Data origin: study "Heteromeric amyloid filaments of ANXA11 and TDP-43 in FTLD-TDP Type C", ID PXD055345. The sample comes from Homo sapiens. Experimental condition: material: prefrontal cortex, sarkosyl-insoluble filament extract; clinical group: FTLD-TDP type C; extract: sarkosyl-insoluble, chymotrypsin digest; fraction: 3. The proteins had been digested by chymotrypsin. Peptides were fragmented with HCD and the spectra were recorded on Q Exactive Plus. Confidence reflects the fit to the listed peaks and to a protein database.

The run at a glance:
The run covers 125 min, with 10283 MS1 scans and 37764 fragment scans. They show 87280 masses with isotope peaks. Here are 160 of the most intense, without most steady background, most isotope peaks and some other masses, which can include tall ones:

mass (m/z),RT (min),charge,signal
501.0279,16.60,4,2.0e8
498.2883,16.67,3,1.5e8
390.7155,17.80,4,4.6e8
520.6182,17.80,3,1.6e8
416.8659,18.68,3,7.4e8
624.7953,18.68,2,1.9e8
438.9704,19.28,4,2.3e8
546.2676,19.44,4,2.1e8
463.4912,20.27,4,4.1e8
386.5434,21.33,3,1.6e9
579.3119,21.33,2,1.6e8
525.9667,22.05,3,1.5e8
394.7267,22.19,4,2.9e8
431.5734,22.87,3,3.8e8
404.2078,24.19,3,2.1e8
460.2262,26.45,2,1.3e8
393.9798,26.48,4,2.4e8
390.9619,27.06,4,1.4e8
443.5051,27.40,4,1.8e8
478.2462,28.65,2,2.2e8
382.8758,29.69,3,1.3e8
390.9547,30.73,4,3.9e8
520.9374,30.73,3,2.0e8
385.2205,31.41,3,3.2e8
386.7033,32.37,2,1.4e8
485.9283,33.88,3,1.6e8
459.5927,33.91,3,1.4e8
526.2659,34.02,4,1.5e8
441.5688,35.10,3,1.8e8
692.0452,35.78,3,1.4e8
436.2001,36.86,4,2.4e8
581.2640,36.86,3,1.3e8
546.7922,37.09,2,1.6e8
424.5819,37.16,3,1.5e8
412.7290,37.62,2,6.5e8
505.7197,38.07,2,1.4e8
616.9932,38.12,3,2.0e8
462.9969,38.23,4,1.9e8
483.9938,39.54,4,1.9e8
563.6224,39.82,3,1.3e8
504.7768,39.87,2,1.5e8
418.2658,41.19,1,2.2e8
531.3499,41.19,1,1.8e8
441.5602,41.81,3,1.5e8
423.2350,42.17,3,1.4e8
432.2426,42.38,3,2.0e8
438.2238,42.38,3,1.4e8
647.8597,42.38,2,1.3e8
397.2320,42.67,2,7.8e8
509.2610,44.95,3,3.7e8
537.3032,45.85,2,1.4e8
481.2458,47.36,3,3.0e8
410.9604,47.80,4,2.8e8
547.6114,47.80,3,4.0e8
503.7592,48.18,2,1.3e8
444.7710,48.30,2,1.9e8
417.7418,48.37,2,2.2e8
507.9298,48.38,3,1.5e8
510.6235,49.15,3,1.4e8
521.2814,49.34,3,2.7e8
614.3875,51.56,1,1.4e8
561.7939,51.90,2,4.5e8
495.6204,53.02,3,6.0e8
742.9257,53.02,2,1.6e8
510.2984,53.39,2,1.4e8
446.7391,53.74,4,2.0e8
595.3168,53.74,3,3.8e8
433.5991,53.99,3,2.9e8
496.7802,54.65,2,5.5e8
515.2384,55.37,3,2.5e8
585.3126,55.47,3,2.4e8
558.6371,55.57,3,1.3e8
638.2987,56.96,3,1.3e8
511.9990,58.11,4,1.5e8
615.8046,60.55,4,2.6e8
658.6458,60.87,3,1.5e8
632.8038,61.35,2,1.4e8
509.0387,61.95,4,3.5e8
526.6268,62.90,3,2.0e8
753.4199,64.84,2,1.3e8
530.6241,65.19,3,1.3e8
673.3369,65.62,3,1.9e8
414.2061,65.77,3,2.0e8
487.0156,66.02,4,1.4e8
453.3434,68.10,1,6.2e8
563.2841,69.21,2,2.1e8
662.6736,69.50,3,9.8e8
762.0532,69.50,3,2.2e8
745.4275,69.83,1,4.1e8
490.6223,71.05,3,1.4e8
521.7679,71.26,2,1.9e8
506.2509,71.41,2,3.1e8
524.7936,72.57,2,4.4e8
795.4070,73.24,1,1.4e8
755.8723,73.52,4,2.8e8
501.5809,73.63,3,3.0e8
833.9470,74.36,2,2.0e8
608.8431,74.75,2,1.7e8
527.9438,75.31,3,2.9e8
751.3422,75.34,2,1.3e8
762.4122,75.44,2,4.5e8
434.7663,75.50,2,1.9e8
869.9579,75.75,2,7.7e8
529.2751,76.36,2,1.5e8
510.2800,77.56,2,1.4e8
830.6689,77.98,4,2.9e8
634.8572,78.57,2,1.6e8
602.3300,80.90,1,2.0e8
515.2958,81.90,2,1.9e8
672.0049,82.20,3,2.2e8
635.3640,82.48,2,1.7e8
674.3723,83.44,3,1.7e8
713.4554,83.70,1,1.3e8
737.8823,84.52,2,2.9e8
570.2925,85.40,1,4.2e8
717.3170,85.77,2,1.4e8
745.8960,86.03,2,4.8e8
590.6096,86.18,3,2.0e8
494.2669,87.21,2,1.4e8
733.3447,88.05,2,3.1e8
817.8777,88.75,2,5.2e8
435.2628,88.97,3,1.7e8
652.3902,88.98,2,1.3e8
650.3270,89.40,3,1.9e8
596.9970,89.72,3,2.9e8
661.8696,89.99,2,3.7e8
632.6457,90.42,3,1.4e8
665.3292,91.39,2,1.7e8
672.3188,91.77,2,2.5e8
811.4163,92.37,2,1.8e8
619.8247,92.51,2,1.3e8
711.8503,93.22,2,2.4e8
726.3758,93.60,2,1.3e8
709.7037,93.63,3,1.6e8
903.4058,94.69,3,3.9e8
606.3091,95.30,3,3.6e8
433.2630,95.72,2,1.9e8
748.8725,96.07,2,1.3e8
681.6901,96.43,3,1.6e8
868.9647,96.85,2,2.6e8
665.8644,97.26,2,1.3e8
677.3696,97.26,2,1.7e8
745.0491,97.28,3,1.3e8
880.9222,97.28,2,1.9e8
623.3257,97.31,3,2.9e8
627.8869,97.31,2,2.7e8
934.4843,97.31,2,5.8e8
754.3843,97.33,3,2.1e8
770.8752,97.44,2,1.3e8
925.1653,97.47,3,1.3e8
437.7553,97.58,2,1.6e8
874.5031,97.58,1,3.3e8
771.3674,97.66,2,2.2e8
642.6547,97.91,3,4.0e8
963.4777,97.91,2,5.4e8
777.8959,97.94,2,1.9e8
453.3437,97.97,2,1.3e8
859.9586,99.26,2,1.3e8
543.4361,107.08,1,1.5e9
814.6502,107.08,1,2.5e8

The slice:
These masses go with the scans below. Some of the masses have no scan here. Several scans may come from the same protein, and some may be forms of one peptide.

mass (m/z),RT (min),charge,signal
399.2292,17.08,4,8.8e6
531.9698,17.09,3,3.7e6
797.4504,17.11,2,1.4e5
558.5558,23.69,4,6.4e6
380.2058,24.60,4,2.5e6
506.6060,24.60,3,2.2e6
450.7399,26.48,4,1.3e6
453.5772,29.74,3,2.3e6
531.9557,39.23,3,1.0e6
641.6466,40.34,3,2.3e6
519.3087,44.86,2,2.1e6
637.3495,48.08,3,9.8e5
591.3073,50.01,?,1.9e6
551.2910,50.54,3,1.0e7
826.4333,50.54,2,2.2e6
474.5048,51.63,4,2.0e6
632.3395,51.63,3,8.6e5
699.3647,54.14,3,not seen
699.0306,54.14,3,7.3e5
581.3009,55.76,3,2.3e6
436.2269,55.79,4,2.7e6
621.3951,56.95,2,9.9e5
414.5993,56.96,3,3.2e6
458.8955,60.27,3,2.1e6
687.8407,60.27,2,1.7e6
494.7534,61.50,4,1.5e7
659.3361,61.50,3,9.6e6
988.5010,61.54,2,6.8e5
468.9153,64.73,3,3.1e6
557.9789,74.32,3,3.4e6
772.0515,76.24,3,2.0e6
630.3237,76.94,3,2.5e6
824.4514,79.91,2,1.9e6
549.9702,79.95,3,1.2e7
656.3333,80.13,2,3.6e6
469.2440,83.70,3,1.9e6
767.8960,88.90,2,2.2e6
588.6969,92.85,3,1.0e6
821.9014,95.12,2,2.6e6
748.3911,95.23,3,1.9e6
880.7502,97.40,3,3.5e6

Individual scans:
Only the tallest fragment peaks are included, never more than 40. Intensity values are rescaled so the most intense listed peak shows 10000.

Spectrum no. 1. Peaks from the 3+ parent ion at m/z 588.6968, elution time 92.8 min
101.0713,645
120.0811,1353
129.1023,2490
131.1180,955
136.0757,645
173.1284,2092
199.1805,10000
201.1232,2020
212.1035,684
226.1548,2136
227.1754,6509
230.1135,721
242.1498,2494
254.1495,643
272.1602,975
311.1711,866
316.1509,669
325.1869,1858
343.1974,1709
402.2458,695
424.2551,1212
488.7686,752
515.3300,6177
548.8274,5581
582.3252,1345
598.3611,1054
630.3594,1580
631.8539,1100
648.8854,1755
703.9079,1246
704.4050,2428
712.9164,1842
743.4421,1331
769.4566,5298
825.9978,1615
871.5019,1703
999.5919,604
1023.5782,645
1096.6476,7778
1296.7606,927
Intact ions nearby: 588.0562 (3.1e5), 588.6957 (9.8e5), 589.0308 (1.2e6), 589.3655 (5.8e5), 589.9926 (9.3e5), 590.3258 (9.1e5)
Fragment annotation: 199.18 a2, 1096.65 y9, 227.18 b2, 515.33 y4, 548.83 y9++, 769.46 y13++, 242.15 LQ internal, 704.41 y12-NH3++, 226.15 PK internal, 173.13 TV-CO internal, 201.12 TV internal, 325.19 LQT-H2O internal, 712.92 y12++, 648.89 y11++, 343.20 LQT internal, 871.50 y7, 826.00 y14++, 630.36 y5, 582.33 PKQID internal, 743.44 y6, 703.91 y12-H2O++, 598.36 y10++, 1296.76 y11, 230.11 QT internal, 402.25 y3, 212.10 QT-H2O internal, 101.07 imm(Q), 999.59 y8
Best candidate: ILLQTVPKQIDIRNL
Conf.: very strong, 99%
Also possible: n/a
Protein: Proton-coupled zinc antiporter SLC30A1 (SLC30A1, Q9Y6M5)

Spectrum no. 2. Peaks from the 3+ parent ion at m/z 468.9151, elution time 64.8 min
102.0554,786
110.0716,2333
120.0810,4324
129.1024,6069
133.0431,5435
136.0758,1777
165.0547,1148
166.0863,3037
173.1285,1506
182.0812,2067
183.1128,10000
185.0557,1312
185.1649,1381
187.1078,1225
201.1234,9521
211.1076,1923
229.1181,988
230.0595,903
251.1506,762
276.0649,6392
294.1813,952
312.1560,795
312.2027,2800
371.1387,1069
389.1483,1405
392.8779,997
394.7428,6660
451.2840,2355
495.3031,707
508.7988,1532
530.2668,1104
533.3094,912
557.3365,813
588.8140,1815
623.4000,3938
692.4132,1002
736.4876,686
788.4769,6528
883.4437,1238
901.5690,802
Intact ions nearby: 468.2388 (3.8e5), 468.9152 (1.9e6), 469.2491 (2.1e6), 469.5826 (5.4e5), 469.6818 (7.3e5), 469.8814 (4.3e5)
Fragment annotation: 183.11 y3++, 201.12 a2, 394.74 y7++, 788.48 y7, 276.06 C(cam)D internal, 133.04 imm(C(cam)), 120.08 imm(F), 623.40 PVRAAK internal, 166.09 y1, 451.28 y8++, 211.11 b2-H2O, 588.81 y10++, 508.80 y9++, 389.15 b3, 371.14 b3-H2O, 392.88 y10+++, 229.12 b2, 294.18 y2, 901.57 y8, 102.06 a1, 495.30 PVRAA internal
Best candidate: EVC(cam)DLPVRAAKF
Conf.: very strong, 99%
Also possible: n/a
Protein: Coatomer subunit beta' (COPB2, P35606)

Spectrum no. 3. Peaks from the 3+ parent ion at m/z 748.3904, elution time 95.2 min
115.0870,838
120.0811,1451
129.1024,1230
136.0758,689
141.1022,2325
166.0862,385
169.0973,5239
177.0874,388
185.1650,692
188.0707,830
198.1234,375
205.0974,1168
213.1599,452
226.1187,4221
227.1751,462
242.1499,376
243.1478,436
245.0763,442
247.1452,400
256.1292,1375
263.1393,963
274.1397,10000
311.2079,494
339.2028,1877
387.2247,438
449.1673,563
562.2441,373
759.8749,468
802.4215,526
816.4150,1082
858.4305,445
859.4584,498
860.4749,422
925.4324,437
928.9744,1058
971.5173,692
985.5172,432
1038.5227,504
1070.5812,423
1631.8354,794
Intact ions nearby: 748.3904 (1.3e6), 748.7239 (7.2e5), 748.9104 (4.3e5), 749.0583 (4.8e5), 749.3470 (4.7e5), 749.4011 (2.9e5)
Fragment annotation: 274.14 y3, 169.10 PA internal, 226.12 PQ internal, 141.10 PA-CO internal, 339.20 LPQ internal, 120.08 imm(F), 256.13 y3-H2O, 205.10 FG internal, 816.42 b15++, 928.97 b17++, 1631.84 b15, 185.17 VL-CO internal, 971.52 b9, 449.17 DEFG internal, 759.87 b14++, 213.16 VL internal, 858.43 b8, 245.08 DE internal, 387.22 y4, 243.15 KN internal, 985.52 b18++, 1070.58 b10, 177.09 y2, 242.15 QI internal, 198.12 PQ-CO internal
Best candidate: DTKNKDGVLVDEFGLPQIPAS
Conf.: strong, 90%
Also possible: n/a
Protein: Charged multivesicular body protein 5 (CHMP5, Q9NZZ3)

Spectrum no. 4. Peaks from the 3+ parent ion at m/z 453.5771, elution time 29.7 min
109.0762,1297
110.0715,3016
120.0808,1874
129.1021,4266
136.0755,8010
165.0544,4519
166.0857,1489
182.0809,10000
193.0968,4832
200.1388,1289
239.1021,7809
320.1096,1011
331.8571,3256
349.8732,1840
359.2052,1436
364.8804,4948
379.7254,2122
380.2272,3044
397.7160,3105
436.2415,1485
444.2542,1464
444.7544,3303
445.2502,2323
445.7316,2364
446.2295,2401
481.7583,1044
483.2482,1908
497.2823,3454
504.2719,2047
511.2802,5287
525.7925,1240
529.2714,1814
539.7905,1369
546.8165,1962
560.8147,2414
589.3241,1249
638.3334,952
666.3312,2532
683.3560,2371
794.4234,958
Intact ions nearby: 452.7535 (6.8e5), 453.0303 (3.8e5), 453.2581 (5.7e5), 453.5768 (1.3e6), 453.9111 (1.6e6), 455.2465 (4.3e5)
Fragment annotation: 182.08 y1, 136.08 imm(Y), 239.10 y2, 511.28 b9++, 397.72 b7++, 110.07 imm(H), 666.33 b6, 560.81 b10++, 446.23 b8-H2O++ isotope, 445.73 b8-H2O++, 529.27 b5, 589.32 b11++, 794.42 b7, 638.33 a6
Best candidate: RDLSGHKNIVGY
Conf.: very strong, 99%
Also possible: n/a
Protein: AP2-associated protein kinase 1 (AAK1, Q2M2I8)

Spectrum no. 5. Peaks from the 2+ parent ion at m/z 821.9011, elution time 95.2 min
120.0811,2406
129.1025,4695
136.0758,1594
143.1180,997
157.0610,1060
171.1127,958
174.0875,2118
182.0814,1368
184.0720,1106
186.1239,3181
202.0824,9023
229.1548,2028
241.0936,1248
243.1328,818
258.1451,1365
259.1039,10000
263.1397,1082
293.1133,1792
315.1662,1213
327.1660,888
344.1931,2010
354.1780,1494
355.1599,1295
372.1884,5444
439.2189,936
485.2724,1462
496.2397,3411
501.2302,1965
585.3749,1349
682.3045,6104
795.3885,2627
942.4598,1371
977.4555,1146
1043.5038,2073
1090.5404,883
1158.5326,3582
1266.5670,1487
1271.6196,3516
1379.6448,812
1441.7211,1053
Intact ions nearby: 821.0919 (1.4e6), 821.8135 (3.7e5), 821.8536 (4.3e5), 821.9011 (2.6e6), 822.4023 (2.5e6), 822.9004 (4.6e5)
Fragment annotation: 259.10 b3, 202.08 b2, 682.30 y6, 372.19 b4, 1158.53 y10, 1271.62 y11, 496.24 y4, 186.12 GK internal, 795.39 y7, 120.08 imm(F), 174.09 a2, 1043.50 y9, 344.19 a4, 293.11 y2-H2O, 136.08 imm(Y), 354.18 b4-H2O, 485.27 b5, 942.46 y8, 182.08 y1, 258.15 KE internal, 355.16 b4-NH3, 241.09 b3-H2O, 315.17 EGK internal, 184.07 b2-H2O, 1441.72 y13, 143.12 GL-CO internal, 171.11 GL internal, 439.22 y3
Best candidate: NSGLLDTFIGEGKEY
Conf.: very strong, 99%
Also possible: n/a
Protein: UTP--glucose-1-phosphate uridylyltransferase (UGP2, Q16851)

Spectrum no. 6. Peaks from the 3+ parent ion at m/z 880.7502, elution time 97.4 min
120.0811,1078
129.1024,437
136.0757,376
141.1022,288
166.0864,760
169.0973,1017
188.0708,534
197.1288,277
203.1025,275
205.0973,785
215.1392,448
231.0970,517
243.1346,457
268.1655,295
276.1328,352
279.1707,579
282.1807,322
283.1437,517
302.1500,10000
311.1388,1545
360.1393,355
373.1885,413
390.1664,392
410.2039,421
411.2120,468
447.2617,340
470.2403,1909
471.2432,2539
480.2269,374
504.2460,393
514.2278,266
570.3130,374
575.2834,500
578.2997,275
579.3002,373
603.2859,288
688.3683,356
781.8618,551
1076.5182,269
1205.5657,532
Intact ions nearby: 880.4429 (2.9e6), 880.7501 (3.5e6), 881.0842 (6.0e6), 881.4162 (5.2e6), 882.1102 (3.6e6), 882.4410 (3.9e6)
Fragment annotation: 120.08 imm(F), 166.09 y1, 279.17 y2, 781.86 b14++, 1205.57 b11, 243.13 b2, 215.14 a2, 447.26 y4, 603.29 b11++, 1076.52 b10
Best candidate: EITGRTTTSEELEDMLESGNPAIF
Conf.: strong, 90%
Also possible: n/a
Protein: Syntaxin-1A (STX1A, Q16623)

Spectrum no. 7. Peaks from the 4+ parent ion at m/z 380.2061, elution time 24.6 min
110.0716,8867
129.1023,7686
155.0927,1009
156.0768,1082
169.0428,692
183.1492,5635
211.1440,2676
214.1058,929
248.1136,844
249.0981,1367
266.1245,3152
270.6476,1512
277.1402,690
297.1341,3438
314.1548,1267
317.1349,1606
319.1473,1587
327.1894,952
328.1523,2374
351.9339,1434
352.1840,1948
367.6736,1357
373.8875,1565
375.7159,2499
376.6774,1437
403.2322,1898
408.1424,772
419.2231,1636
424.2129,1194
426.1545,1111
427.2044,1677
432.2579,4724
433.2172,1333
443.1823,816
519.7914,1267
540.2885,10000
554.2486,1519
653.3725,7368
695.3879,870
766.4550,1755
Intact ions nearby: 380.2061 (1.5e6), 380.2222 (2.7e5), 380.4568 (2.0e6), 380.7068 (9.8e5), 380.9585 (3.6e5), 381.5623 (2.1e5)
Fragment annotation: 540.29 y4, 110.07 imm(H), 653.37 y5, 183.15 PI-CO internal, 432.26 y7++, 266.12 b2, 211.14 PI internal, 328.15 b5++, 403.23 y3, 766.46 y6, 319.15 b5-H2O++, 554.25 b4, 270.65 y4++, 376.68 b6++, 249.10 b2-NH3, 367.67 b6-H2O++, 433.22 b7++, 424.21 b7-H2O++, 426.15 b3, 327.19 y5++, 248.11 b2-H2O, 408.14 b3-H2O
Best candidate: HQC(cam)KTPIIHRDL
Conf.: very strong, 99%
Also possible: n/a
Protein: AP2-associated protein kinase 1 (AAK1, Q2M2I8) (or a close relative)

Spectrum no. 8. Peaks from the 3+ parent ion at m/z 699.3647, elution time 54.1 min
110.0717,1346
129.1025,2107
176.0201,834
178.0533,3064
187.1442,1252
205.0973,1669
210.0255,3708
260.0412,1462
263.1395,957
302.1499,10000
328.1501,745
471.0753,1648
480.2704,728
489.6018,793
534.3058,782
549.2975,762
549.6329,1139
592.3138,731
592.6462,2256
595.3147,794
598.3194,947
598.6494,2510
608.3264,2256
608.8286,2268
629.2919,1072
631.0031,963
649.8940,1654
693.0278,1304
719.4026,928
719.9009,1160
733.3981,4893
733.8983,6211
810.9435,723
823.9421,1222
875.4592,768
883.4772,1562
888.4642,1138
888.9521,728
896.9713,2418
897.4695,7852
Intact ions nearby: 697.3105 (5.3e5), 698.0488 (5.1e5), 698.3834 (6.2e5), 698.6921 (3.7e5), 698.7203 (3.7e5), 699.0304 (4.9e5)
Fragment annotation: 302.15 y2, 897.47 b16++ isotope, 733.90 b13++ isotope, 733.40 b13++, 896.97 b16++, 608.83 b11++ isotope, 608.33 b11++, 205.10 y1, 110.07 imm(H), 693.03 precursor-NH3+++, 823.94 b15-NH3++, 888.46 b16-NH3++, 629.29 y5, 328.15 PTE internal
Best candidate: TARSDRVKSVDLHPTEPW via the M+2 peak
Conf.: weak, 60%
Also possible: n/a
Protein: Coatomer subunit beta' (COPB2, P35606), if the peptide is right

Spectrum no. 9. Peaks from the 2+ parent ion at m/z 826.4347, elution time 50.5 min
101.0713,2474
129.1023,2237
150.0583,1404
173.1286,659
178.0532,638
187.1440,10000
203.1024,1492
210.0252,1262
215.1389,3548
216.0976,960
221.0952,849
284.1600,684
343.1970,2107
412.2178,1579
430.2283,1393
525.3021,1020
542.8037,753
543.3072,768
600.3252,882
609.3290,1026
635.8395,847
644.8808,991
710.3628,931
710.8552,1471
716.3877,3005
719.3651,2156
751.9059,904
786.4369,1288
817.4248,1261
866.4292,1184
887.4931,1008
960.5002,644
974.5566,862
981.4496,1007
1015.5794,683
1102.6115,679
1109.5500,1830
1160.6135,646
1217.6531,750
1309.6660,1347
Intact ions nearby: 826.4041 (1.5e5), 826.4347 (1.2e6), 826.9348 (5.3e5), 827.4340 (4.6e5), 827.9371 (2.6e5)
Fragment annotation: 187.14 a2, 215.14 b2, 716.39 b13++, 101.07 imm(Q), 719.37 y13++, 343.20 b3, 1109.55 y10, 412.22 b4-H2O, 203.10 TT internal, 710.86 y13-NH3++, 150.06 y1, 430.23 b4, 1309.67 y12, 786.44 b7, 817.42 precursor-H2O++, 866.43 y8, 525.30 b5-H2O, 981.45 y9, 216.10 QS internal, 710.36 y13-H2O++, 751.91 b14++, 221.10 y2, 1015.58 b9
Best candidate: TIQSLKDTKTTVDAM
Conf.: very strong, 99%
Also possible: n/a
Protein: Charged multivesicular body protein 5 (CHMP5, Q9NZZ3)

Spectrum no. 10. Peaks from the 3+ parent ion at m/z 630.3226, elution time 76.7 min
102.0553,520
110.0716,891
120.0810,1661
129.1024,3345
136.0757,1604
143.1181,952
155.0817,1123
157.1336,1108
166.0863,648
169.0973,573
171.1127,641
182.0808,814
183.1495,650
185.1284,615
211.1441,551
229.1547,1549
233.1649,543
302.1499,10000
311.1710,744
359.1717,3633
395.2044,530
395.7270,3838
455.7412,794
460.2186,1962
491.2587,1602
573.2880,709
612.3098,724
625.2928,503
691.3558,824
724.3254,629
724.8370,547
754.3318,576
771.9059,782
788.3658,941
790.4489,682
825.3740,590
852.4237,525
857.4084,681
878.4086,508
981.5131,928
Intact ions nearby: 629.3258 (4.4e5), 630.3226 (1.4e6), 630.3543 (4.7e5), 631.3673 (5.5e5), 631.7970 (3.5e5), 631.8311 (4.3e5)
Fragment annotation: 120.08 imm(F), 136.08 imm(Y), 110.07 imm(H), 691.36 y5, 771.91 b14-H2O++, 857.41 b8, 166.09 y1, 102.06 imm(E)
Best candidate: DTRGLQEGVELPKHYF
Conf.: weak, 60%
Also possible: n/a
Protein: NF-kappa-B inhibitor-interacting Ras-like protein 1 (NKIRAS1, Q9NYS0), if the peptide is right

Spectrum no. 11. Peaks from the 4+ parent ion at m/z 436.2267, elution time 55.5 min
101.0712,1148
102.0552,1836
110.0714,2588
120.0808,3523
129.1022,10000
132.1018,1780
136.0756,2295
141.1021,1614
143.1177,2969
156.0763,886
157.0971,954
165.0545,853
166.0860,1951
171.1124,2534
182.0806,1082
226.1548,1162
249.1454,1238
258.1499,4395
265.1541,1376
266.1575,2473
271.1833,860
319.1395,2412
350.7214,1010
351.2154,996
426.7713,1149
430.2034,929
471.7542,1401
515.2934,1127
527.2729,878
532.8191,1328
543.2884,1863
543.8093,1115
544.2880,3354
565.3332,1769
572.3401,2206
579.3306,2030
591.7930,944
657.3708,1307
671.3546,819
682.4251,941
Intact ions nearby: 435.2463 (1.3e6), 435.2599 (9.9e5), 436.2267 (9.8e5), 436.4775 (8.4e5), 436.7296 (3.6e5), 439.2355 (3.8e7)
Fragment annotation: 544.29 y4, 110.07 imm(H), 319.14 y2, 136.08 imm(Y), 543.29 b5, 102.06 imm(E), 471.75 y8++, 657.37 y5, 101.07 imm(Q), 515.29 a5, 182.08 y1, 591.79 y10-NH3++, 430.20 b4, 527.27 y9-H2O++
Best candidate: DTRGLQEGVELPKHY
Conf.: very strong, 99%
Also possible: n/a
Protein: NF-kappa-B inhibitor-interacting Ras-like protein 1 (NKIRAS1, Q9NYS0)

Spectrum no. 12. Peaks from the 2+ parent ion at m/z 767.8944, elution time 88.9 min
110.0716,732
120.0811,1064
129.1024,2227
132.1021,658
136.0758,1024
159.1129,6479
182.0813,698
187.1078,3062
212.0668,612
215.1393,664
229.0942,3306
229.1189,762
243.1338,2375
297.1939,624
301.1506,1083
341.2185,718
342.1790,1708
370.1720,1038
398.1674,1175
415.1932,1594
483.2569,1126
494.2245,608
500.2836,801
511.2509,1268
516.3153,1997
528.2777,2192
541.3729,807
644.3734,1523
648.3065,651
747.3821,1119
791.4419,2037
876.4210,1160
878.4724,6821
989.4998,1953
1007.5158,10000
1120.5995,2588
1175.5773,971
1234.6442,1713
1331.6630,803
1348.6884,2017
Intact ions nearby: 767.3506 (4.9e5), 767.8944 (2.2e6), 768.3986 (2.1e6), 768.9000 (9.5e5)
Fragment annotation: 1007.52 y8, 878.47 y7, 159.11 a2, 229.09 NN internal, 187.11 b2, 1120.60 y9, 243.13 y2-H2O, 528.28 b5, 791.44 y6, 1348.69 y11, 516.32 y4, 989.50 y8-H2O, 1234.64 y10, 342.18 NNL internal, 415.19 b4, 644.37 y5, 511.25 b5-NH3, 398.17 b4-NH3, 301.15 b3, 120.08 imm(F), 1175.58 b10, 1331.66 y11-NH3, 500.28 a5, 229.12 VE internal, 132.10 y1
Best candidate: SVNNLESFQRVEL
Conf.: very strong, 99%
Also possible: n/a
Protein: NF-kappa-B inhibitor-interacting Ras-like protein 1 (NKIRAS1, Q9NYS0)

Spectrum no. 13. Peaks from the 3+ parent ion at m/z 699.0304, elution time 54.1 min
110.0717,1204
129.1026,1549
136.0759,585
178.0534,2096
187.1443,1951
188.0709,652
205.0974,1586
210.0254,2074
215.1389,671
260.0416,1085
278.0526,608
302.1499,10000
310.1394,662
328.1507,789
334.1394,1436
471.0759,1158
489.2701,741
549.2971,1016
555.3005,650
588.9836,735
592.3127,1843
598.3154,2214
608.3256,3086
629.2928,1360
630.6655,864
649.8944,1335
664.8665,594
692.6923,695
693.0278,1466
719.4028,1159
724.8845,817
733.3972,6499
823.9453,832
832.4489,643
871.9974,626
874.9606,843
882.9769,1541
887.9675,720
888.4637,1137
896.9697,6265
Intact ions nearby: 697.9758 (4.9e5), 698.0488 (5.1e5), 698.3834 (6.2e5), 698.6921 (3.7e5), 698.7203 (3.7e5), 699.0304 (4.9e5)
Fragment annotation: 302.15 y2, 733.40 b13++, 896.97 b16++, 608.33 b11++, 205.10 y1, 693.03 precursor-H2O+++ isotope, 629.29 y5, 110.07 imm(H), 888.46 b16-NH3++, 724.88 b13-NH3++, 328.15 PTE internal, 887.97 b16-H2O++, 692.69 precursor-H2O+++, 310.14 PTE-H2O internal, 832.45 b15++, 664.87 b12++
Best candidate: TARSDRVKSVDLHPTEPW via the M+1 peak
Conf.: strong, 90%
Also possible: n/a
Protein: Coatomer subunit beta' (COPB2, P35606)

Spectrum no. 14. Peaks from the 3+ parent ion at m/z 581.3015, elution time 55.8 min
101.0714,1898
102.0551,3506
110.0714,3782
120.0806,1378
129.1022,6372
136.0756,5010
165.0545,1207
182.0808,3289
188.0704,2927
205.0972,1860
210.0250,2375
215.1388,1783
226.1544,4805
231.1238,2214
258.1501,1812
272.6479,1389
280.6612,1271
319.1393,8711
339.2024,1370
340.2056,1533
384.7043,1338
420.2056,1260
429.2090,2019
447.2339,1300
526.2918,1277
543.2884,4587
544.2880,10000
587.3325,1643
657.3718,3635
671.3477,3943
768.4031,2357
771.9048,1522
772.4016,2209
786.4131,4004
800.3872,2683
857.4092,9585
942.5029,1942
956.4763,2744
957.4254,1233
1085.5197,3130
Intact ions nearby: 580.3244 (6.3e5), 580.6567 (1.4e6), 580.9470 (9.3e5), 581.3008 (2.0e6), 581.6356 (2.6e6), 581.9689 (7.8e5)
The same neutral mass as scan 11, in a different charge state and at about the same time. Recurring here: that scan's b5, y1, y2, y4 and y5.
Fragment annotation: 544.29 y4, 857.41 b8, 319.14 y2, 136.08 imm(Y), 226.15 PK internal, 543.29 b5, 786.41 y6, 671.35 b6, 110.07 imm(H), 657.37 y5, 102.06 imm(E), 182.08 y1, 1085.52 b10, 956.48 b9, 800.39 b7, 768.40 y6-H2O, 772.40 b14-NH3++, 429.21 b8++, 942.50 y8, 101.07 imm(Q), 771.90 b14-H2O++, 272.65 y4++, 384.70 y6-H2O++, 447.23 y3, 420.21 b8-H2O++
Best candidate: DTRGLQEGVELPKHY
Conf.: very strong, 99%
Also possible: n/a
Protein: NF-kappa-B inhibitor-interacting Ras-like protein 1 (NKIRAS1, Q9NYS0)

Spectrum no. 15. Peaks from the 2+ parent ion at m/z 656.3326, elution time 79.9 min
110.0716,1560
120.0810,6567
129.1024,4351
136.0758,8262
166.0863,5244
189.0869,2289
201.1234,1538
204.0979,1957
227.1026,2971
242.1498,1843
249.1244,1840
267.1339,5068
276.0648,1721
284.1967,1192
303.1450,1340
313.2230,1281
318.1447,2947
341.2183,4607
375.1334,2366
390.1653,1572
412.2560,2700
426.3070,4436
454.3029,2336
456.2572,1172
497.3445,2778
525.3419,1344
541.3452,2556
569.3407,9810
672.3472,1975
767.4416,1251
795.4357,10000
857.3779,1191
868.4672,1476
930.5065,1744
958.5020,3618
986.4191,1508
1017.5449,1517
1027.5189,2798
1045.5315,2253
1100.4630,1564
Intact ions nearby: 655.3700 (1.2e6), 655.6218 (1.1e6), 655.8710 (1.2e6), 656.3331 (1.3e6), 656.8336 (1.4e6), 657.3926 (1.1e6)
Fragment annotation: 795.44 b7, 569.34 b5, 136.08 imm(Y), 120.08 imm(F), 166.09 y1, 267.13 y2, 958.50 b8, 227.10 PE internal, 1027.52 b9-H2O, 541.35 a5, 189.09 ST internal, 1045.53 b9, 249.12 y2-H2O, 930.51 a8, 390.17 PEY internal, 767.44 a7, 456.26 b4
Best candidate: LRDALPEYSTF
Conf.: very strong, 99%
Also possible: n/a
Protein: Large ribosomal subunit protein bL19m (MRPL19, P49406)

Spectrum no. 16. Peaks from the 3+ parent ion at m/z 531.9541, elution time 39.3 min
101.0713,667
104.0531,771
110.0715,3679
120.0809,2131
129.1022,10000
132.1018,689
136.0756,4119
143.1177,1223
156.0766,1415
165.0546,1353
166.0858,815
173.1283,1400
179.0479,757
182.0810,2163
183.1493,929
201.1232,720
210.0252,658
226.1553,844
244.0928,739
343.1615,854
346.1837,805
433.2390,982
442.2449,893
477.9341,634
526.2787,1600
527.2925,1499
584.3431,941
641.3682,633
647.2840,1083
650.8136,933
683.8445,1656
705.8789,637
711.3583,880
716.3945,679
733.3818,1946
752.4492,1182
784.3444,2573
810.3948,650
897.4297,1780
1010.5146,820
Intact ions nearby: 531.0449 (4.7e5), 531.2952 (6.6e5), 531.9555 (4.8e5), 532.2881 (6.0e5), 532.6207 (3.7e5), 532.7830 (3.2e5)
Fragment annotation: 136.08 imm(Y), 110.07 imm(H), 784.34 y6, 182.08 y1, 733.38 y12++, 897.43 y7, 683.84 y11++, 526.28 precursor-NH3+++, 647.28 y5, 584.34 b5, 343.16 VEN internal, 1010.51 y8
Best candidate: KVENILLHDRGHY
Conf.: very strong, 99%
Also possible: n/a
Protein: AP2-associated protein kinase 1 (AAK1, Q2M2I8)

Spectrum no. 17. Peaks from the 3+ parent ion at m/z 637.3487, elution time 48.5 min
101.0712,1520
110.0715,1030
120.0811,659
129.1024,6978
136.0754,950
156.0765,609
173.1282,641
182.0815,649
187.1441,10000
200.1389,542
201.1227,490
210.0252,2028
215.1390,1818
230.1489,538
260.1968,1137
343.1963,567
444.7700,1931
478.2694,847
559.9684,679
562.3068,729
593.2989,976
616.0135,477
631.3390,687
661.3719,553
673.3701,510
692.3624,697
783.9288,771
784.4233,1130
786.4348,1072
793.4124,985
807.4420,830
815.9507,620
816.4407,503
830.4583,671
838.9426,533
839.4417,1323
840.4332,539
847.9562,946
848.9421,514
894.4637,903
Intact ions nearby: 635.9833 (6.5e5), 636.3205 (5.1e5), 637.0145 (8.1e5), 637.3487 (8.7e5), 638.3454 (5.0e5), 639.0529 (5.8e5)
Fragment annotation: 187.14 a2, 215.14 b2, 101.07 imm(Q), 839.44 y15-NH3++, 260.20 y2, 784.42 y14++ isotope, 786.43 b7, 793.41 y7, 593.30 y5, 847.96 y15++, 894.46 y8, 478.27 y4, 783.93 y14++, 562.31 y10++, 692.36 y6, 631.34 precursor-NH3+++, 830.46 y8-CH4SO, 173.13 SL-CO internal, 815.95 y15-CH4SO++, 343.20 b3, 230.15 TK internal, 838.94 y15-H2O++, 201.12 SL internal
Best candidate: TIQSLKDTKTTVDAM(ox)KL via the M+1 peak
Conf.: very strong, 99%
Also possible: n/a
Protein: Charged multivesicular body protein 5 (CHMP5, Q9NZZ3)

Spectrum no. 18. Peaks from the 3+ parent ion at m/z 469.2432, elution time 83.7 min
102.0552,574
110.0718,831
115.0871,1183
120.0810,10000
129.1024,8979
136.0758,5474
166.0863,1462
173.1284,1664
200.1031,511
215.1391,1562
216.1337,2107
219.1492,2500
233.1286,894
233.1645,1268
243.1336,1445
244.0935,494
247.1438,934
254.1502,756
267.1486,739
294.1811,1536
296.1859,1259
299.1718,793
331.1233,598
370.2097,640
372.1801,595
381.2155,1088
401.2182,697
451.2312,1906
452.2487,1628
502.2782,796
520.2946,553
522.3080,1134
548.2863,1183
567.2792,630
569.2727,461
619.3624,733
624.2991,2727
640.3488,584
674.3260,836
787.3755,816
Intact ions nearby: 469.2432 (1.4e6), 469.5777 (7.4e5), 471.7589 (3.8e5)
Fragment annotation: 120.08 imm(F), 136.08 imm(Y), 624.30 y6, 216.13 SK internal, 452.25 y4, 294.18 y2, 166.09 y1, 522.31 b4, 381.22 y3, 787.38 y7, 619.36 b5, 567.28 y5, 331.12 GDAS internal, 520.29 KFFP internal, 244.09 GDA internal
Best candidate: VKFFPYGDASKF
Conf.: very strong, 98%
Also possible: n/a
Protein: Visinin-like protein 1 (VSNL1, P62760)

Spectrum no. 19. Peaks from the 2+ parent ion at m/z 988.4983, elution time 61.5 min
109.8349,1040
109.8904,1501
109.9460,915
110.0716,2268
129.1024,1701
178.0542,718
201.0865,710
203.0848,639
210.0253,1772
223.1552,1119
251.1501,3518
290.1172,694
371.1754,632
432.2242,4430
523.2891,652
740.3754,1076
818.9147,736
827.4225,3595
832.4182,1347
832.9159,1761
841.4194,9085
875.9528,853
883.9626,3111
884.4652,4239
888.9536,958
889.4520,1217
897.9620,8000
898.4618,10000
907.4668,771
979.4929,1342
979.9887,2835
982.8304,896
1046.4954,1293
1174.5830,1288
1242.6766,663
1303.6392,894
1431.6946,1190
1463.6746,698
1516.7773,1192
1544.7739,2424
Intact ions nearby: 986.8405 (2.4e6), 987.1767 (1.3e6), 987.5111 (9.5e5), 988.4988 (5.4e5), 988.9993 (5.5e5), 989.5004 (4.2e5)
Fragment annotation: 898.46 b16++ isotope, 841.42 b15++, 897.96 b16++, 432.22 y3, 251.15 LH internal, 979.99 precursor-NH3++, 1544.77 b14, 110.07 imm(H), 832.92 b15-H2O++ isotope, 832.42 b15-H2O++, 979.49 precursor-H2O++, 1046.50 b10, 1174.58 b11, 889.45 b16-NH3++, 1516.78 a14, 1431.69 b13, 223.16 LH-CO internal, 888.95 b16-H2O++, 1303.64 b12, 290.12 b3, 203.08 b2, 371.18 b4-H2O
Best candidate: MASVETDRGVKEQLHLY
Conf.: very strong, 99%
Also possible: n/a
Protein: NF-kappa-B inhibitor-interacting Ras-like protein 1 (NKIRAS1, Q9NYS0)

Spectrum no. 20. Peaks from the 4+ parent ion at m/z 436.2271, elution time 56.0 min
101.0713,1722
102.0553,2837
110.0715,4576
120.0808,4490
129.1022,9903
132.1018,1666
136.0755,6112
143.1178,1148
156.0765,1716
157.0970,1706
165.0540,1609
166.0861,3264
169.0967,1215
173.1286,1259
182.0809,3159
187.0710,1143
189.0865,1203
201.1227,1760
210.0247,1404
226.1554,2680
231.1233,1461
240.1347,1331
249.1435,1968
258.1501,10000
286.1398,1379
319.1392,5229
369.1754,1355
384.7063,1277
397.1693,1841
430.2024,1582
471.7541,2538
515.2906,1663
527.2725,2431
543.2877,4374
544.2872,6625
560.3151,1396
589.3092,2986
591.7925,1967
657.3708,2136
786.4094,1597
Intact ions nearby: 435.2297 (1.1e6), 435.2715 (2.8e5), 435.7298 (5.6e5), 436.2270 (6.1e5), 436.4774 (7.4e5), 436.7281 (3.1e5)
Same precursor as scan 11. Recurring here: that scan's b4, b5, y1, y2, y4, y5 and y8++.
Fragment annotation: 129.10 GV-CO internal, 544.29 y4, 136.08 imm(Y), 319.14 y2, 110.07 imm(H), 543.29 b5, 182.08 y1, 102.06 imm(E), 226.16 PK internal, 471.75 y8++, 527.27 y9-H2O++, 657.37 y5, 591.79 y10-NH3++, 101.07 imm(Q), 157.10 GV internal, 515.29 a5, 786.41 y6, 430.20 b4, 286.14 EGV internal, 384.71 y6-H2O++, 189.09 a2, 187.07 EG internal
Best candidate: DTRGLQEGVELPKHY
Conf.: very strong, 99%
Also possible: n/a
Protein: NF-kappa-B inhibitor-interacting Ras-like protein 1 (NKIRAS1, Q9NYS0)

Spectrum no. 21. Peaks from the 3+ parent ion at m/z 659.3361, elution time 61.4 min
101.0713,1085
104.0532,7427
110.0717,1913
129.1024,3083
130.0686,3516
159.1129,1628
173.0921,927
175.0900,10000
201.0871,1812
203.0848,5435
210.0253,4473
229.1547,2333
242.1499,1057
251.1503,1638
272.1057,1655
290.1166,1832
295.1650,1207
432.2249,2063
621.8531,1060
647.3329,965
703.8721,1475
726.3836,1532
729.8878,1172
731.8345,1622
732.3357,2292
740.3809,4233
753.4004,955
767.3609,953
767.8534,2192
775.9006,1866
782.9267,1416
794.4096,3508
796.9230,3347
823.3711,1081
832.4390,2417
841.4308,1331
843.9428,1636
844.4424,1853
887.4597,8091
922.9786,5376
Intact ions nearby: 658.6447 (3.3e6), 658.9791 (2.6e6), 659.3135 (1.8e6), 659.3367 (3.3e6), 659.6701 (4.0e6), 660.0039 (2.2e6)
The same neutral mass as scan 19, in a different charge state and at about the same time. Recurring here: that scan's b2, b3 and y3.
Fragment annotation: 175.09 a2, 887.46 y15++, 104.05 imm(M), 203.08 b2, 922.98 y16++, 794.41 y13++, 432.22 y3, 110.07 imm(H), 844.44 y14++ isotope, 290.12 b3, 272.11 b3-H2O, 251.15 LH internal, 843.94 y14++, 295.17 y2, 729.89 y12++, 101.07 imm(Q), 621.85 y10++, 242.15 QL internal
Best candidate: MASVETDRGVKEQLHLY
Conf.: very strong, 99%
Also possible: n/a
Protein: NF-kappa-B inhibitor-interacting Ras-like protein 1 (NKIRAS1, Q9NYS0)

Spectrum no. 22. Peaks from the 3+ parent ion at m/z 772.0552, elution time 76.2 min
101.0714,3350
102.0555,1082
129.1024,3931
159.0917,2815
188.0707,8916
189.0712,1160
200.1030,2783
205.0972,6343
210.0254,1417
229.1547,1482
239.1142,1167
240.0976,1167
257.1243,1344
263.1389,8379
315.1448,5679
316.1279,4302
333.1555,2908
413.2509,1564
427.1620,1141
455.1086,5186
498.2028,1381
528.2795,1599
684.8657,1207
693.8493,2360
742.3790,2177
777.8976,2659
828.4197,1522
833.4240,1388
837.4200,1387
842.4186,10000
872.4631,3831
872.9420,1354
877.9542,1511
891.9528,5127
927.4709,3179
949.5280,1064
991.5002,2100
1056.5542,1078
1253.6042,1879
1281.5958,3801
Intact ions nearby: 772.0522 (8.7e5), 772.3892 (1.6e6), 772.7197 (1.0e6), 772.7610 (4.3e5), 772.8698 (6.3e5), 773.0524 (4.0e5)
Fragment annotation: 842.42 b15++, 205.10 y1, 315.14 y2-H2O, 891.95 b16++, 316.13 y2-NH3, 101.07 imm(Q), 927.47 b17++, 333.16 y2, 159.09 imm(W), 200.10 AQ internal, 777.90 b14++, 742.38 b13++, 991.50 b18++, 528.28 b5, 413.25 b4, 257.12 QQ internal, 684.87 b12++, 102.06 imm(E)
Best candidate: GNKIDLSEQRQVDAEVAQQW
Conf.: very strong, 99%
Also possible: n/a
Protein: NF-kappa-B inhibitor-interacting Ras-like protein 1 (NKIRAS1, Q9NYS0)

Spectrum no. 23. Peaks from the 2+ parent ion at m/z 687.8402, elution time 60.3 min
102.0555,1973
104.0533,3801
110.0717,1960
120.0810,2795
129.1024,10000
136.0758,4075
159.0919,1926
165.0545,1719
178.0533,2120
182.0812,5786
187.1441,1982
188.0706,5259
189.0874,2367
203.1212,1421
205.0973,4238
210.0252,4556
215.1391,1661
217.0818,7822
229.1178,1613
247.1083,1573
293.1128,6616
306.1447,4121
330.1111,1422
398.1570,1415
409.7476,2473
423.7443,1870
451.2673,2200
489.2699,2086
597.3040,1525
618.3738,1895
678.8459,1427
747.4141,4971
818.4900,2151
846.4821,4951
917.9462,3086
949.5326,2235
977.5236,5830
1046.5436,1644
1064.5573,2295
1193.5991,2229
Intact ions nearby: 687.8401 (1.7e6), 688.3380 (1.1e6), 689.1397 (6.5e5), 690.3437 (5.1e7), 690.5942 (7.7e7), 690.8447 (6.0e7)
Fragment annotation: 217.08 SE internal, 293.11 y2-H2O, 977.52 b8, 182.08 y1, 747.41 b6, 846.48 b7, 136.08 imm(Y), 104.05 imm(M), 120.08 imm(F), 189.09 SE-CO internal, 1064.56 b9, 949.53 a8, 1193.60 b10, 818.49 a7, 489.27 b8++, 102.06 imm(E), 618.37 b5, 423.74 b7++, 1046.54 b9-H2O, 229.12 VE internal, 597.30 b10++, 398.16 y3
Best candidate: SRKFVEVMSEY
Conf.: very strong, 99%
Also possible: n/a
Protein: Syntaxin-1A (STX1A, Q16623)

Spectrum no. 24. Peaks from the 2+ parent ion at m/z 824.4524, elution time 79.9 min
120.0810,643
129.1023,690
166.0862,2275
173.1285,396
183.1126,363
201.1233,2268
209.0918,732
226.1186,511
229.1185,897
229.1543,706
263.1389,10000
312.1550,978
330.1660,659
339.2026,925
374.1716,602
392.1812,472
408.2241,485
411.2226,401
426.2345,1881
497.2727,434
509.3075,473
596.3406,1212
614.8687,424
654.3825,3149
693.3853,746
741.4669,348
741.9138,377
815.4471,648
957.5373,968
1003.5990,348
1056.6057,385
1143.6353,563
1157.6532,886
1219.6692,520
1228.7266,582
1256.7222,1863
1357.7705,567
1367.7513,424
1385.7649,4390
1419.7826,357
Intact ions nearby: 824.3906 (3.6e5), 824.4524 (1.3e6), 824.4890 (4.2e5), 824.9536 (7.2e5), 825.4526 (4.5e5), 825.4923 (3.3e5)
Fragment annotation: 263.14 y2, 1385.76 b12, 166.09 y1, 201.12 a2, 1256.72 b11, 312.16 b3-H2O, 229.12 b2, 693.39 b12++, 330.17 b3, 815.45 precursor-H2O++, 120.08 imm(F), 374.17 y3-H2O, 1228.73 a11, 1357.77 a12, 1143.64 b10, 1219.67 y10, 392.18 y3, 1367.75 b12-H2O, 411.22 b4-H2O, 741.91 b13++, 1419.78 y12, 1003.60 y8
Best candidate: EVTVTDRKTLIEPF
Conf.: very strong, 99%
Also possible: n/a
Protein: NF-kappa-B inhibitor-interacting Ras-like protein 1 (NKIRAS1, Q9NYS0)

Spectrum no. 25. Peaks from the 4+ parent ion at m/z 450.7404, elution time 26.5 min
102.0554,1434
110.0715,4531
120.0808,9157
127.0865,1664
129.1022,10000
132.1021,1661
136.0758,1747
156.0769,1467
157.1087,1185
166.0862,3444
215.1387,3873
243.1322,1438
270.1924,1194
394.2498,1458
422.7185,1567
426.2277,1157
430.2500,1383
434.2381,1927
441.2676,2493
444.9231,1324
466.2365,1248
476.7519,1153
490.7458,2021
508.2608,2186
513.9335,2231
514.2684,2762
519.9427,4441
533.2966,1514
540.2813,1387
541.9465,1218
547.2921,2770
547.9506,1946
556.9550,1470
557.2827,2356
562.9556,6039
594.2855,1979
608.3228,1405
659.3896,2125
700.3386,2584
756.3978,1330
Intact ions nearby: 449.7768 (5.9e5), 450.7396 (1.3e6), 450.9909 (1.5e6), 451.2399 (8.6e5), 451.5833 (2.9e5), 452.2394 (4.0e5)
Fragment annotation: 120.08 imm(F), 562.96 y15+++, 110.07 imm(H), 519.94 y14+++, 215.14 a2, 166.09 y1, 547.29 b10++, 594.29 y5, 422.72 y7++, 243.13 b2, 102.06 imm(E), 540.28 b5-NH3, 466.24 y8++
Best candidate: LETRGSPKSHIDKANF
Conf.: strong, 90%
Also possible: n/a
Protein: Acylphosphatase-1 (ACYP1, P07311)

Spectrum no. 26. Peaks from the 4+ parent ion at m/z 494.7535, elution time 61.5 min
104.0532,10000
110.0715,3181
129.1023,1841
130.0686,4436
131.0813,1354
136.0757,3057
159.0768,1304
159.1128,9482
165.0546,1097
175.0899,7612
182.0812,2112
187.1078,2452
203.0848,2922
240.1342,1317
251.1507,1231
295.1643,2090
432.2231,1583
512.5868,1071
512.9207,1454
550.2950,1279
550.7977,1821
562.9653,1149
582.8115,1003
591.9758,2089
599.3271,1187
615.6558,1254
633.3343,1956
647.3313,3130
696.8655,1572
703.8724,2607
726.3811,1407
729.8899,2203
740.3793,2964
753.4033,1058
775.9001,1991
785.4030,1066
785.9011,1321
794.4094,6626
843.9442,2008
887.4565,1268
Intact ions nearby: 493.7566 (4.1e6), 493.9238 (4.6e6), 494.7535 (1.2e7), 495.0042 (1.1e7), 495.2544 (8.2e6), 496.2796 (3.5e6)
The same neutral mass as scan 21, at another charge and at about the same time. Recurring here: scan 21's b2, y2, y3, y12++, y13++, y14++ and y15++.
Fragment annotation: 104.05 imm(M), 159.11 SV-CO internal, 175.09 a2, 794.41 y13++, 110.07 imm(H), 136.08 imm(Y), 203.08 b2, 187.11 SV internal, 729.89 y12++, 182.08 y1, 295.16 y2, 591.98 y15+++, 843.94 y14++, 432.22 y3, 131.08 AS-CO internal, 785.90 y13-NH3++, 159.08 AS internal, 887.46 y15++, 615.66 y16+++, 251.15 LH internal, 562.97 y14+++, 785.40 y13-H2O++
Best candidate: MASVETDRGVKEQLHLY
Conf.: very strong, 99%
Also possible: n/a
Protein: NF-kappa-B inhibitor-interacting Ras-like protein 1 (NKIRAS1, Q9NYS0)

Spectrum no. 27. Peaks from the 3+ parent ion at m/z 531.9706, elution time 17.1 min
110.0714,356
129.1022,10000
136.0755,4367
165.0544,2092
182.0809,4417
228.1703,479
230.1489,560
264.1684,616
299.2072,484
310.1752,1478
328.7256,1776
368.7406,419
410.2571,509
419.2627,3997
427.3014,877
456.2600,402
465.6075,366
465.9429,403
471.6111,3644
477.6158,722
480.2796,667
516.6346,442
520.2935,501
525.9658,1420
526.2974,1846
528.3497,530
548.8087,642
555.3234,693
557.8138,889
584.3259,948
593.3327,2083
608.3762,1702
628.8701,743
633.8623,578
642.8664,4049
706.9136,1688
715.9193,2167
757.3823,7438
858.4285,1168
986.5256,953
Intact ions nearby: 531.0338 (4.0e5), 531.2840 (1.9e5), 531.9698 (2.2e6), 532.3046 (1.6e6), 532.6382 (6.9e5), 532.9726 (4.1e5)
Fragment annotation: 757.38 b7, 182.08 y1, 136.08 imm(Y), 642.87 b12++, 419.26 y7++, 593.33 b11++, 526.30 precursor-NH3+++, 608.38 y5, 706.91 b13++, 310.18 y2, 525.97 precursor-H2O+++, 858.43 b8, 986.53 b9, 584.33 b11-H2O++, 557.81 b10++, 427.30 KKAV internal, 555.32 b5, 480.28 y4, 548.81 b10-H2O++, 633.86 b12-H2O++, 230.15 TK internal, 410.26 y7-H2O++, 520.29 y9++, 299.21 KAV internal, 228.17 VK internal, 368.74 y6++, 456.26 b4
Best candidate: VERAVSDTKKAVKY
Conf.: very strong, 99%
Also possible: n/a
Protein: Syntaxin-1A (STX1A, Q16623) (or a close relative)

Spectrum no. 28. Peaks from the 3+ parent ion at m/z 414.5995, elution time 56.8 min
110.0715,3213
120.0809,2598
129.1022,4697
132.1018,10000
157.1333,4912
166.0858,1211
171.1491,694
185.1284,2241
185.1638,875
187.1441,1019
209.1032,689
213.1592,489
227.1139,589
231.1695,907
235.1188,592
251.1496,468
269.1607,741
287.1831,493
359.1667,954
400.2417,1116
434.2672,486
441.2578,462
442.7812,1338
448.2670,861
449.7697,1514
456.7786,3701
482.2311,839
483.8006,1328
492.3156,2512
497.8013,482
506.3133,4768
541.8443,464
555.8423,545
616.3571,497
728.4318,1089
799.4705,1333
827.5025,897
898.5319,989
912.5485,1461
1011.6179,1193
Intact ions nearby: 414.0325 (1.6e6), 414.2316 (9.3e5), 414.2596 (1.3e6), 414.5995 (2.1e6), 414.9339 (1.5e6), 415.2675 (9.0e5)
Fragment annotation: 132.10 y1, 157.13 AI-CO internal, 506.31 b9++, 456.78 b8++, 185.13 AI internal, 912.55 b8, 799.47 b7, 1011.62 b9, 400.24 b7++, 728.43 b6, 231.17 y2, 448.27 b8-NH3++, 555.84 b10++, 213.16 y2-H2O, 497.80 b9-NH3++
Best candidate: KDKKEVAIVVL
Conf.: very strong, 99%
Also possible: n/a
Protein: NF-kappa-B inhibitor-interacting Ras-like protein 1 (NKIRAS1, Q9NYS0)

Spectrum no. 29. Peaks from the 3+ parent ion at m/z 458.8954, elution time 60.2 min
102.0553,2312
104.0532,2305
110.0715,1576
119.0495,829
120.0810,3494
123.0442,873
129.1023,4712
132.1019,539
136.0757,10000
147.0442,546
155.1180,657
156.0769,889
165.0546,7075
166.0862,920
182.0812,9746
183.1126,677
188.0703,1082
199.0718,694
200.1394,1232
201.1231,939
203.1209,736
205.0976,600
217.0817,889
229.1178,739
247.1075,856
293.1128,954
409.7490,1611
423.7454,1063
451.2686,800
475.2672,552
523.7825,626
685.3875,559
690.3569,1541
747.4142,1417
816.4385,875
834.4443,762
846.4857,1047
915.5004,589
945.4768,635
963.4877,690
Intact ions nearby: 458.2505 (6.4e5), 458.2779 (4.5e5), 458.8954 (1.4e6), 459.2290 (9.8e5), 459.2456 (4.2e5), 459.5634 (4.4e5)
Same neutral mass as scan 23, at another charge and at about the same time. Shared peaks include scan 23's b6, b7, b7++ and y1.
Fragment annotation: 136.08 imm(Y), 182.08 y1, 120.08 imm(F), 102.06 imm(E), 104.05 imm(M), 747.41 b6, 423.75 b7++, 846.49 b7, 293.11 y2-H2O, 201.12 VE-CO internal, 217.08 SE internal, 229.12 VE internal, 199.07 SE-H2O internal, 523.78 b9-H2O++
Best candidate: SRKFVEVMSEY
Conf.: strong, 90%
Also possible: n/a
Protein: Syntaxin-1A (STX1A, Q16623)

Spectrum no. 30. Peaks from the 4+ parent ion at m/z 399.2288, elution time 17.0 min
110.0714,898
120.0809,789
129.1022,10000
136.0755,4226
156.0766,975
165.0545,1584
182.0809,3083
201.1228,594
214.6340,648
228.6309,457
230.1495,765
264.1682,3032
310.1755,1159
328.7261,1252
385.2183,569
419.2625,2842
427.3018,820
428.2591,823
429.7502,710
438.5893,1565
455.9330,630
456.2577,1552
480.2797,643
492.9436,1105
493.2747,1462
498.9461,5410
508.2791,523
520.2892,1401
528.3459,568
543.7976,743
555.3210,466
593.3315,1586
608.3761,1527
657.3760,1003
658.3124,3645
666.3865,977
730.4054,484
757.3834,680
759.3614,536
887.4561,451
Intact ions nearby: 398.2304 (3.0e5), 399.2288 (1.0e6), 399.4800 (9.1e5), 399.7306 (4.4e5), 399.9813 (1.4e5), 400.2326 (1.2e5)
The same neutral mass as scan 27, at another charge and at about the same time. Recurring here: scan 27's b7, b11++, y1, y2, y4, y5, y7++ and y9++.
Fragment annotation: 498.95 y13+++, 136.08 imm(Y), 182.08 y1, 419.26 y7++, 593.33 b11++, 456.26 b4, 608.38 y5, 520.29 y9++, 310.18 y2, 428.26 a4, 427.30 KKAV internal, 230.15 TK internal, 757.38 b7, 480.28 y4, 455.93 y12+++, 201.12 a2, 385.22 b3, 555.32 b5, 228.63 b4++
Best candidate: VERAVSDTKKAVKY
Conf.: very strong, 99%
Also possible: n/a
Protein: Syntaxin-1A (STX1A, Q16623) (or a close relative)

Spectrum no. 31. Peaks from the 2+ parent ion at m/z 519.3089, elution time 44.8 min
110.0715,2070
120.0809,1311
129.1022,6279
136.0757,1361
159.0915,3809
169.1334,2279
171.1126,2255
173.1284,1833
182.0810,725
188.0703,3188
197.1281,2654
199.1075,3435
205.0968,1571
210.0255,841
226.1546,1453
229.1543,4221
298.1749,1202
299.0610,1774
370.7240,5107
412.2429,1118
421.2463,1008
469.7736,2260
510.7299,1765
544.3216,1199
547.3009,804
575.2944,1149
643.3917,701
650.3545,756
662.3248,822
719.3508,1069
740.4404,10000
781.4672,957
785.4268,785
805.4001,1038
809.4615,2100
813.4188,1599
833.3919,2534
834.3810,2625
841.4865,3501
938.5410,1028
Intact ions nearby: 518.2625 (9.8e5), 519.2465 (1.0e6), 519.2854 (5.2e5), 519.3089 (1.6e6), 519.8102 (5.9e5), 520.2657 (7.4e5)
Fragment annotation: 740.44 y7, 370.72 y7++, 841.49 y8, 197.13 b2, 169.13 a2, 469.77 y9++, 298.17 b3, 544.32 y5, 412.24 y8-H2O++, 938.54 y9, 421.25 y8++, 643.39 y6
Best candidate: VPTPVQRGAL
Conf.: very strong, 99%
Also possible: n/a
Protein: Phytanoyl-CoA dioxygenase domain-containing protein 1 (PHYHD1, Q5SRE7)
Looks chimeric with: MRTSVSGNW (2+, m/z 519.25): 205.10 y1, 575.29 b5, 662.32 b6, 719.35 b7, 833.39 b8

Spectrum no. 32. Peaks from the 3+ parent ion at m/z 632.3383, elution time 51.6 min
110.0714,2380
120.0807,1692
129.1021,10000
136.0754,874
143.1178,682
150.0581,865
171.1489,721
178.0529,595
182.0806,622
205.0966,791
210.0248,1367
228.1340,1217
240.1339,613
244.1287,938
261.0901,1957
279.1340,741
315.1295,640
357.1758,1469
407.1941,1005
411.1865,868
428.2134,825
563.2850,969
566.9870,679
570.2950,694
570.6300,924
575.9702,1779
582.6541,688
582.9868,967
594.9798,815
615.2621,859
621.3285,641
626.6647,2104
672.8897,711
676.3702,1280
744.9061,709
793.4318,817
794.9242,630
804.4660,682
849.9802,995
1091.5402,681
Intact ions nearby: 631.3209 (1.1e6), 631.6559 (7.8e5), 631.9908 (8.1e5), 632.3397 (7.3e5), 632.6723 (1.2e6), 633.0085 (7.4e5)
Fragment annotation: 626.66 precursor-NH3+++, 261.09 y2-H2O, 676.37 y6, 228.13 b4-H2O++, 407.19 y3, 563.29 y5, 244.13 b2, 150.06 y1, 744.91 b14++, 804.47 y7, 1091.54 b10
Best candidate: KDTKTTVDAMKLGVKEM
Conf.: strong, 90%
Also possible: n/a
Protein: Charged multivesicular body protein 5 (CHMP5, Q9NZZ3)

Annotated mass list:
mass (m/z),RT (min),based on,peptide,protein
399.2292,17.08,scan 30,VERAVSDTKKAVKY,STX1A (or a close relative)
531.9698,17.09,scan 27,VERAVSDTKKAVKY,STX1A (or a close relative)
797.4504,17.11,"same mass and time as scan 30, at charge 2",VERAVSDTKKAVKY,STX1A (or a close relative)
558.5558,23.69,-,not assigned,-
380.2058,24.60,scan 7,HQC(cam)KTPIIHRDL,AAK1 (or a close relative)
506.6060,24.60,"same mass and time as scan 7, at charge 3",HQC(cam)KTPIIHRDL,AAK1 (or a close relative)
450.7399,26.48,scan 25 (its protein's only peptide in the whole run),LETRGSPKSHIDKANF,ACYP1 (rests on one peptide)
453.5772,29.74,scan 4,RDLSGHKNIVGY,AAK1
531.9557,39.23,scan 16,KVENILLHDRGHY,AAK1
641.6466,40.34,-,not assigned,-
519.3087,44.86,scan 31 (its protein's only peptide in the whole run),VPTPVQRGAL,PHYHD1 (rests on one peptide)
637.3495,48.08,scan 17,TIQSLKDTKTTVDAM(ox)KL via the M+1 peak,CHMP5
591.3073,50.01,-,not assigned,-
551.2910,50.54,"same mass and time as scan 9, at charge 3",TIQSLKDTKTTVDAM,CHMP5
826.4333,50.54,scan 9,TIQSLKDTKTTVDAM,CHMP5
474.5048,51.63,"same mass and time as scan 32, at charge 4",KDTKTTVDAMKLGVKEM,CHMP5
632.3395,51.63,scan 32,KDTKTTVDAMKLGVKEM,CHMP5
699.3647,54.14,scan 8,TARSDRVKSVDLHPTEPW via the M+2 peak (uncertain),"COPB2, if the peptide is right"
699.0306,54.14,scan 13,TARSDRVKSVDLHPTEPW via the M+1 peak,COPB2
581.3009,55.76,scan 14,DTRGLQEGVELPKHY,NKIRAS1
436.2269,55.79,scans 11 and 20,DTRGLQEGVELPKHY,NKIRAS1
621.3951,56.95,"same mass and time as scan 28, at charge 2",KDKKEVAIVVL,NKIRAS1
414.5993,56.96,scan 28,KDKKEVAIVVL,NKIRAS1
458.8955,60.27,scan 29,SRKFVEVMSEY,STX1A
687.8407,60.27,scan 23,SRKFVEVMSEY,STX1A
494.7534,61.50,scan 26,MASVETDRGVKEQLHLY,NKIRAS1
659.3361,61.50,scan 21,MASVETDRGVKEQLHLY,NKIRAS1
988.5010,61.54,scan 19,MASVETDRGVKEQLHLY,NKIRAS1
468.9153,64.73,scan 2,EVC(cam)DLPVRAAKF,COPB2
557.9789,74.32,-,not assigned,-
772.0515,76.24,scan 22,GNKIDLSEQRQVDAEVAQQW,NKIRAS1
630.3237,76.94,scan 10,DTRGLQEGVELPKHYF (uncertain),"NKIRAS1, if the peptide is right"
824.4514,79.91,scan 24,EVTVTDRKTLIEPF,NKIRAS1
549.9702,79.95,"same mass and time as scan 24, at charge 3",EVTVTDRKTLIEPF,NKIRAS1
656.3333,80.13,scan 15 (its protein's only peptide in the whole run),LRDALPEYSTF,MRPL19 (rests on one peptide)
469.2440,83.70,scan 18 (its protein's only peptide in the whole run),VKFFPYGDASKF,VSNL1 (rests on one peptide)
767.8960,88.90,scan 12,SVNNLESFQRVEL,NKIRAS1
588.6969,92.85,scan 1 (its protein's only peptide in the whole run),ILLQTVPKQIDIRNL,SLC30A1 (rests on one peptide)
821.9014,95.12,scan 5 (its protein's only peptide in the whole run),NSGLLDTFIGEGKEY,UGP2 (rests on one peptide)
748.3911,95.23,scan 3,DTKNKDGVLVDEFGLPQIPAS,CHMP5
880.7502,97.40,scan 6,EITGRTTTSEELEDMLESGNPAIF,STX1A

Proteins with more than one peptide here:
- Scans 2 and 13: 2 peptides of Coatomer subunit beta' (COPB2, P35606). These scans cover residues 12-29 and 54-65 of its 906 residues. Scan 8 may belong here too.
- Scans 3, 9, 17 and 32: 4 peptides of Charged multivesicular body protein 5 (CHMP5, Q9NZZ3). These scans cover residues 95-116 and 199-219 of its 219 residues.
- Scans 4, 7 and 16: 3 peptides of AP2-associated protein kinase 1 (AAK1, Q2M2I8). These scans cover residues 95-106 and 166-190 of its 961 residues. 1 of the peptides could also come from a close relative.
- Scans 6, 23, 27, 29 and 30: 3 peptides of Syntaxin-1A (STX1A, Q16623). These scans cover residues 124-134, 154-177 and 244-257 of its 288 residues. 1 of the peptides could also come from a close relative.
- Scans 11, 12, 14, 19, 20, 21, 22, 24, 26 and 28: 6 peptides of NF-kappa-B inhibitor-interacting Ras-like protein 1 (NKIRAS1, Q9NYS0). These scans cover residues 44-75, 87-99, 108-138 and 148-161 of its 192 residues. Scan 10 may belong here too.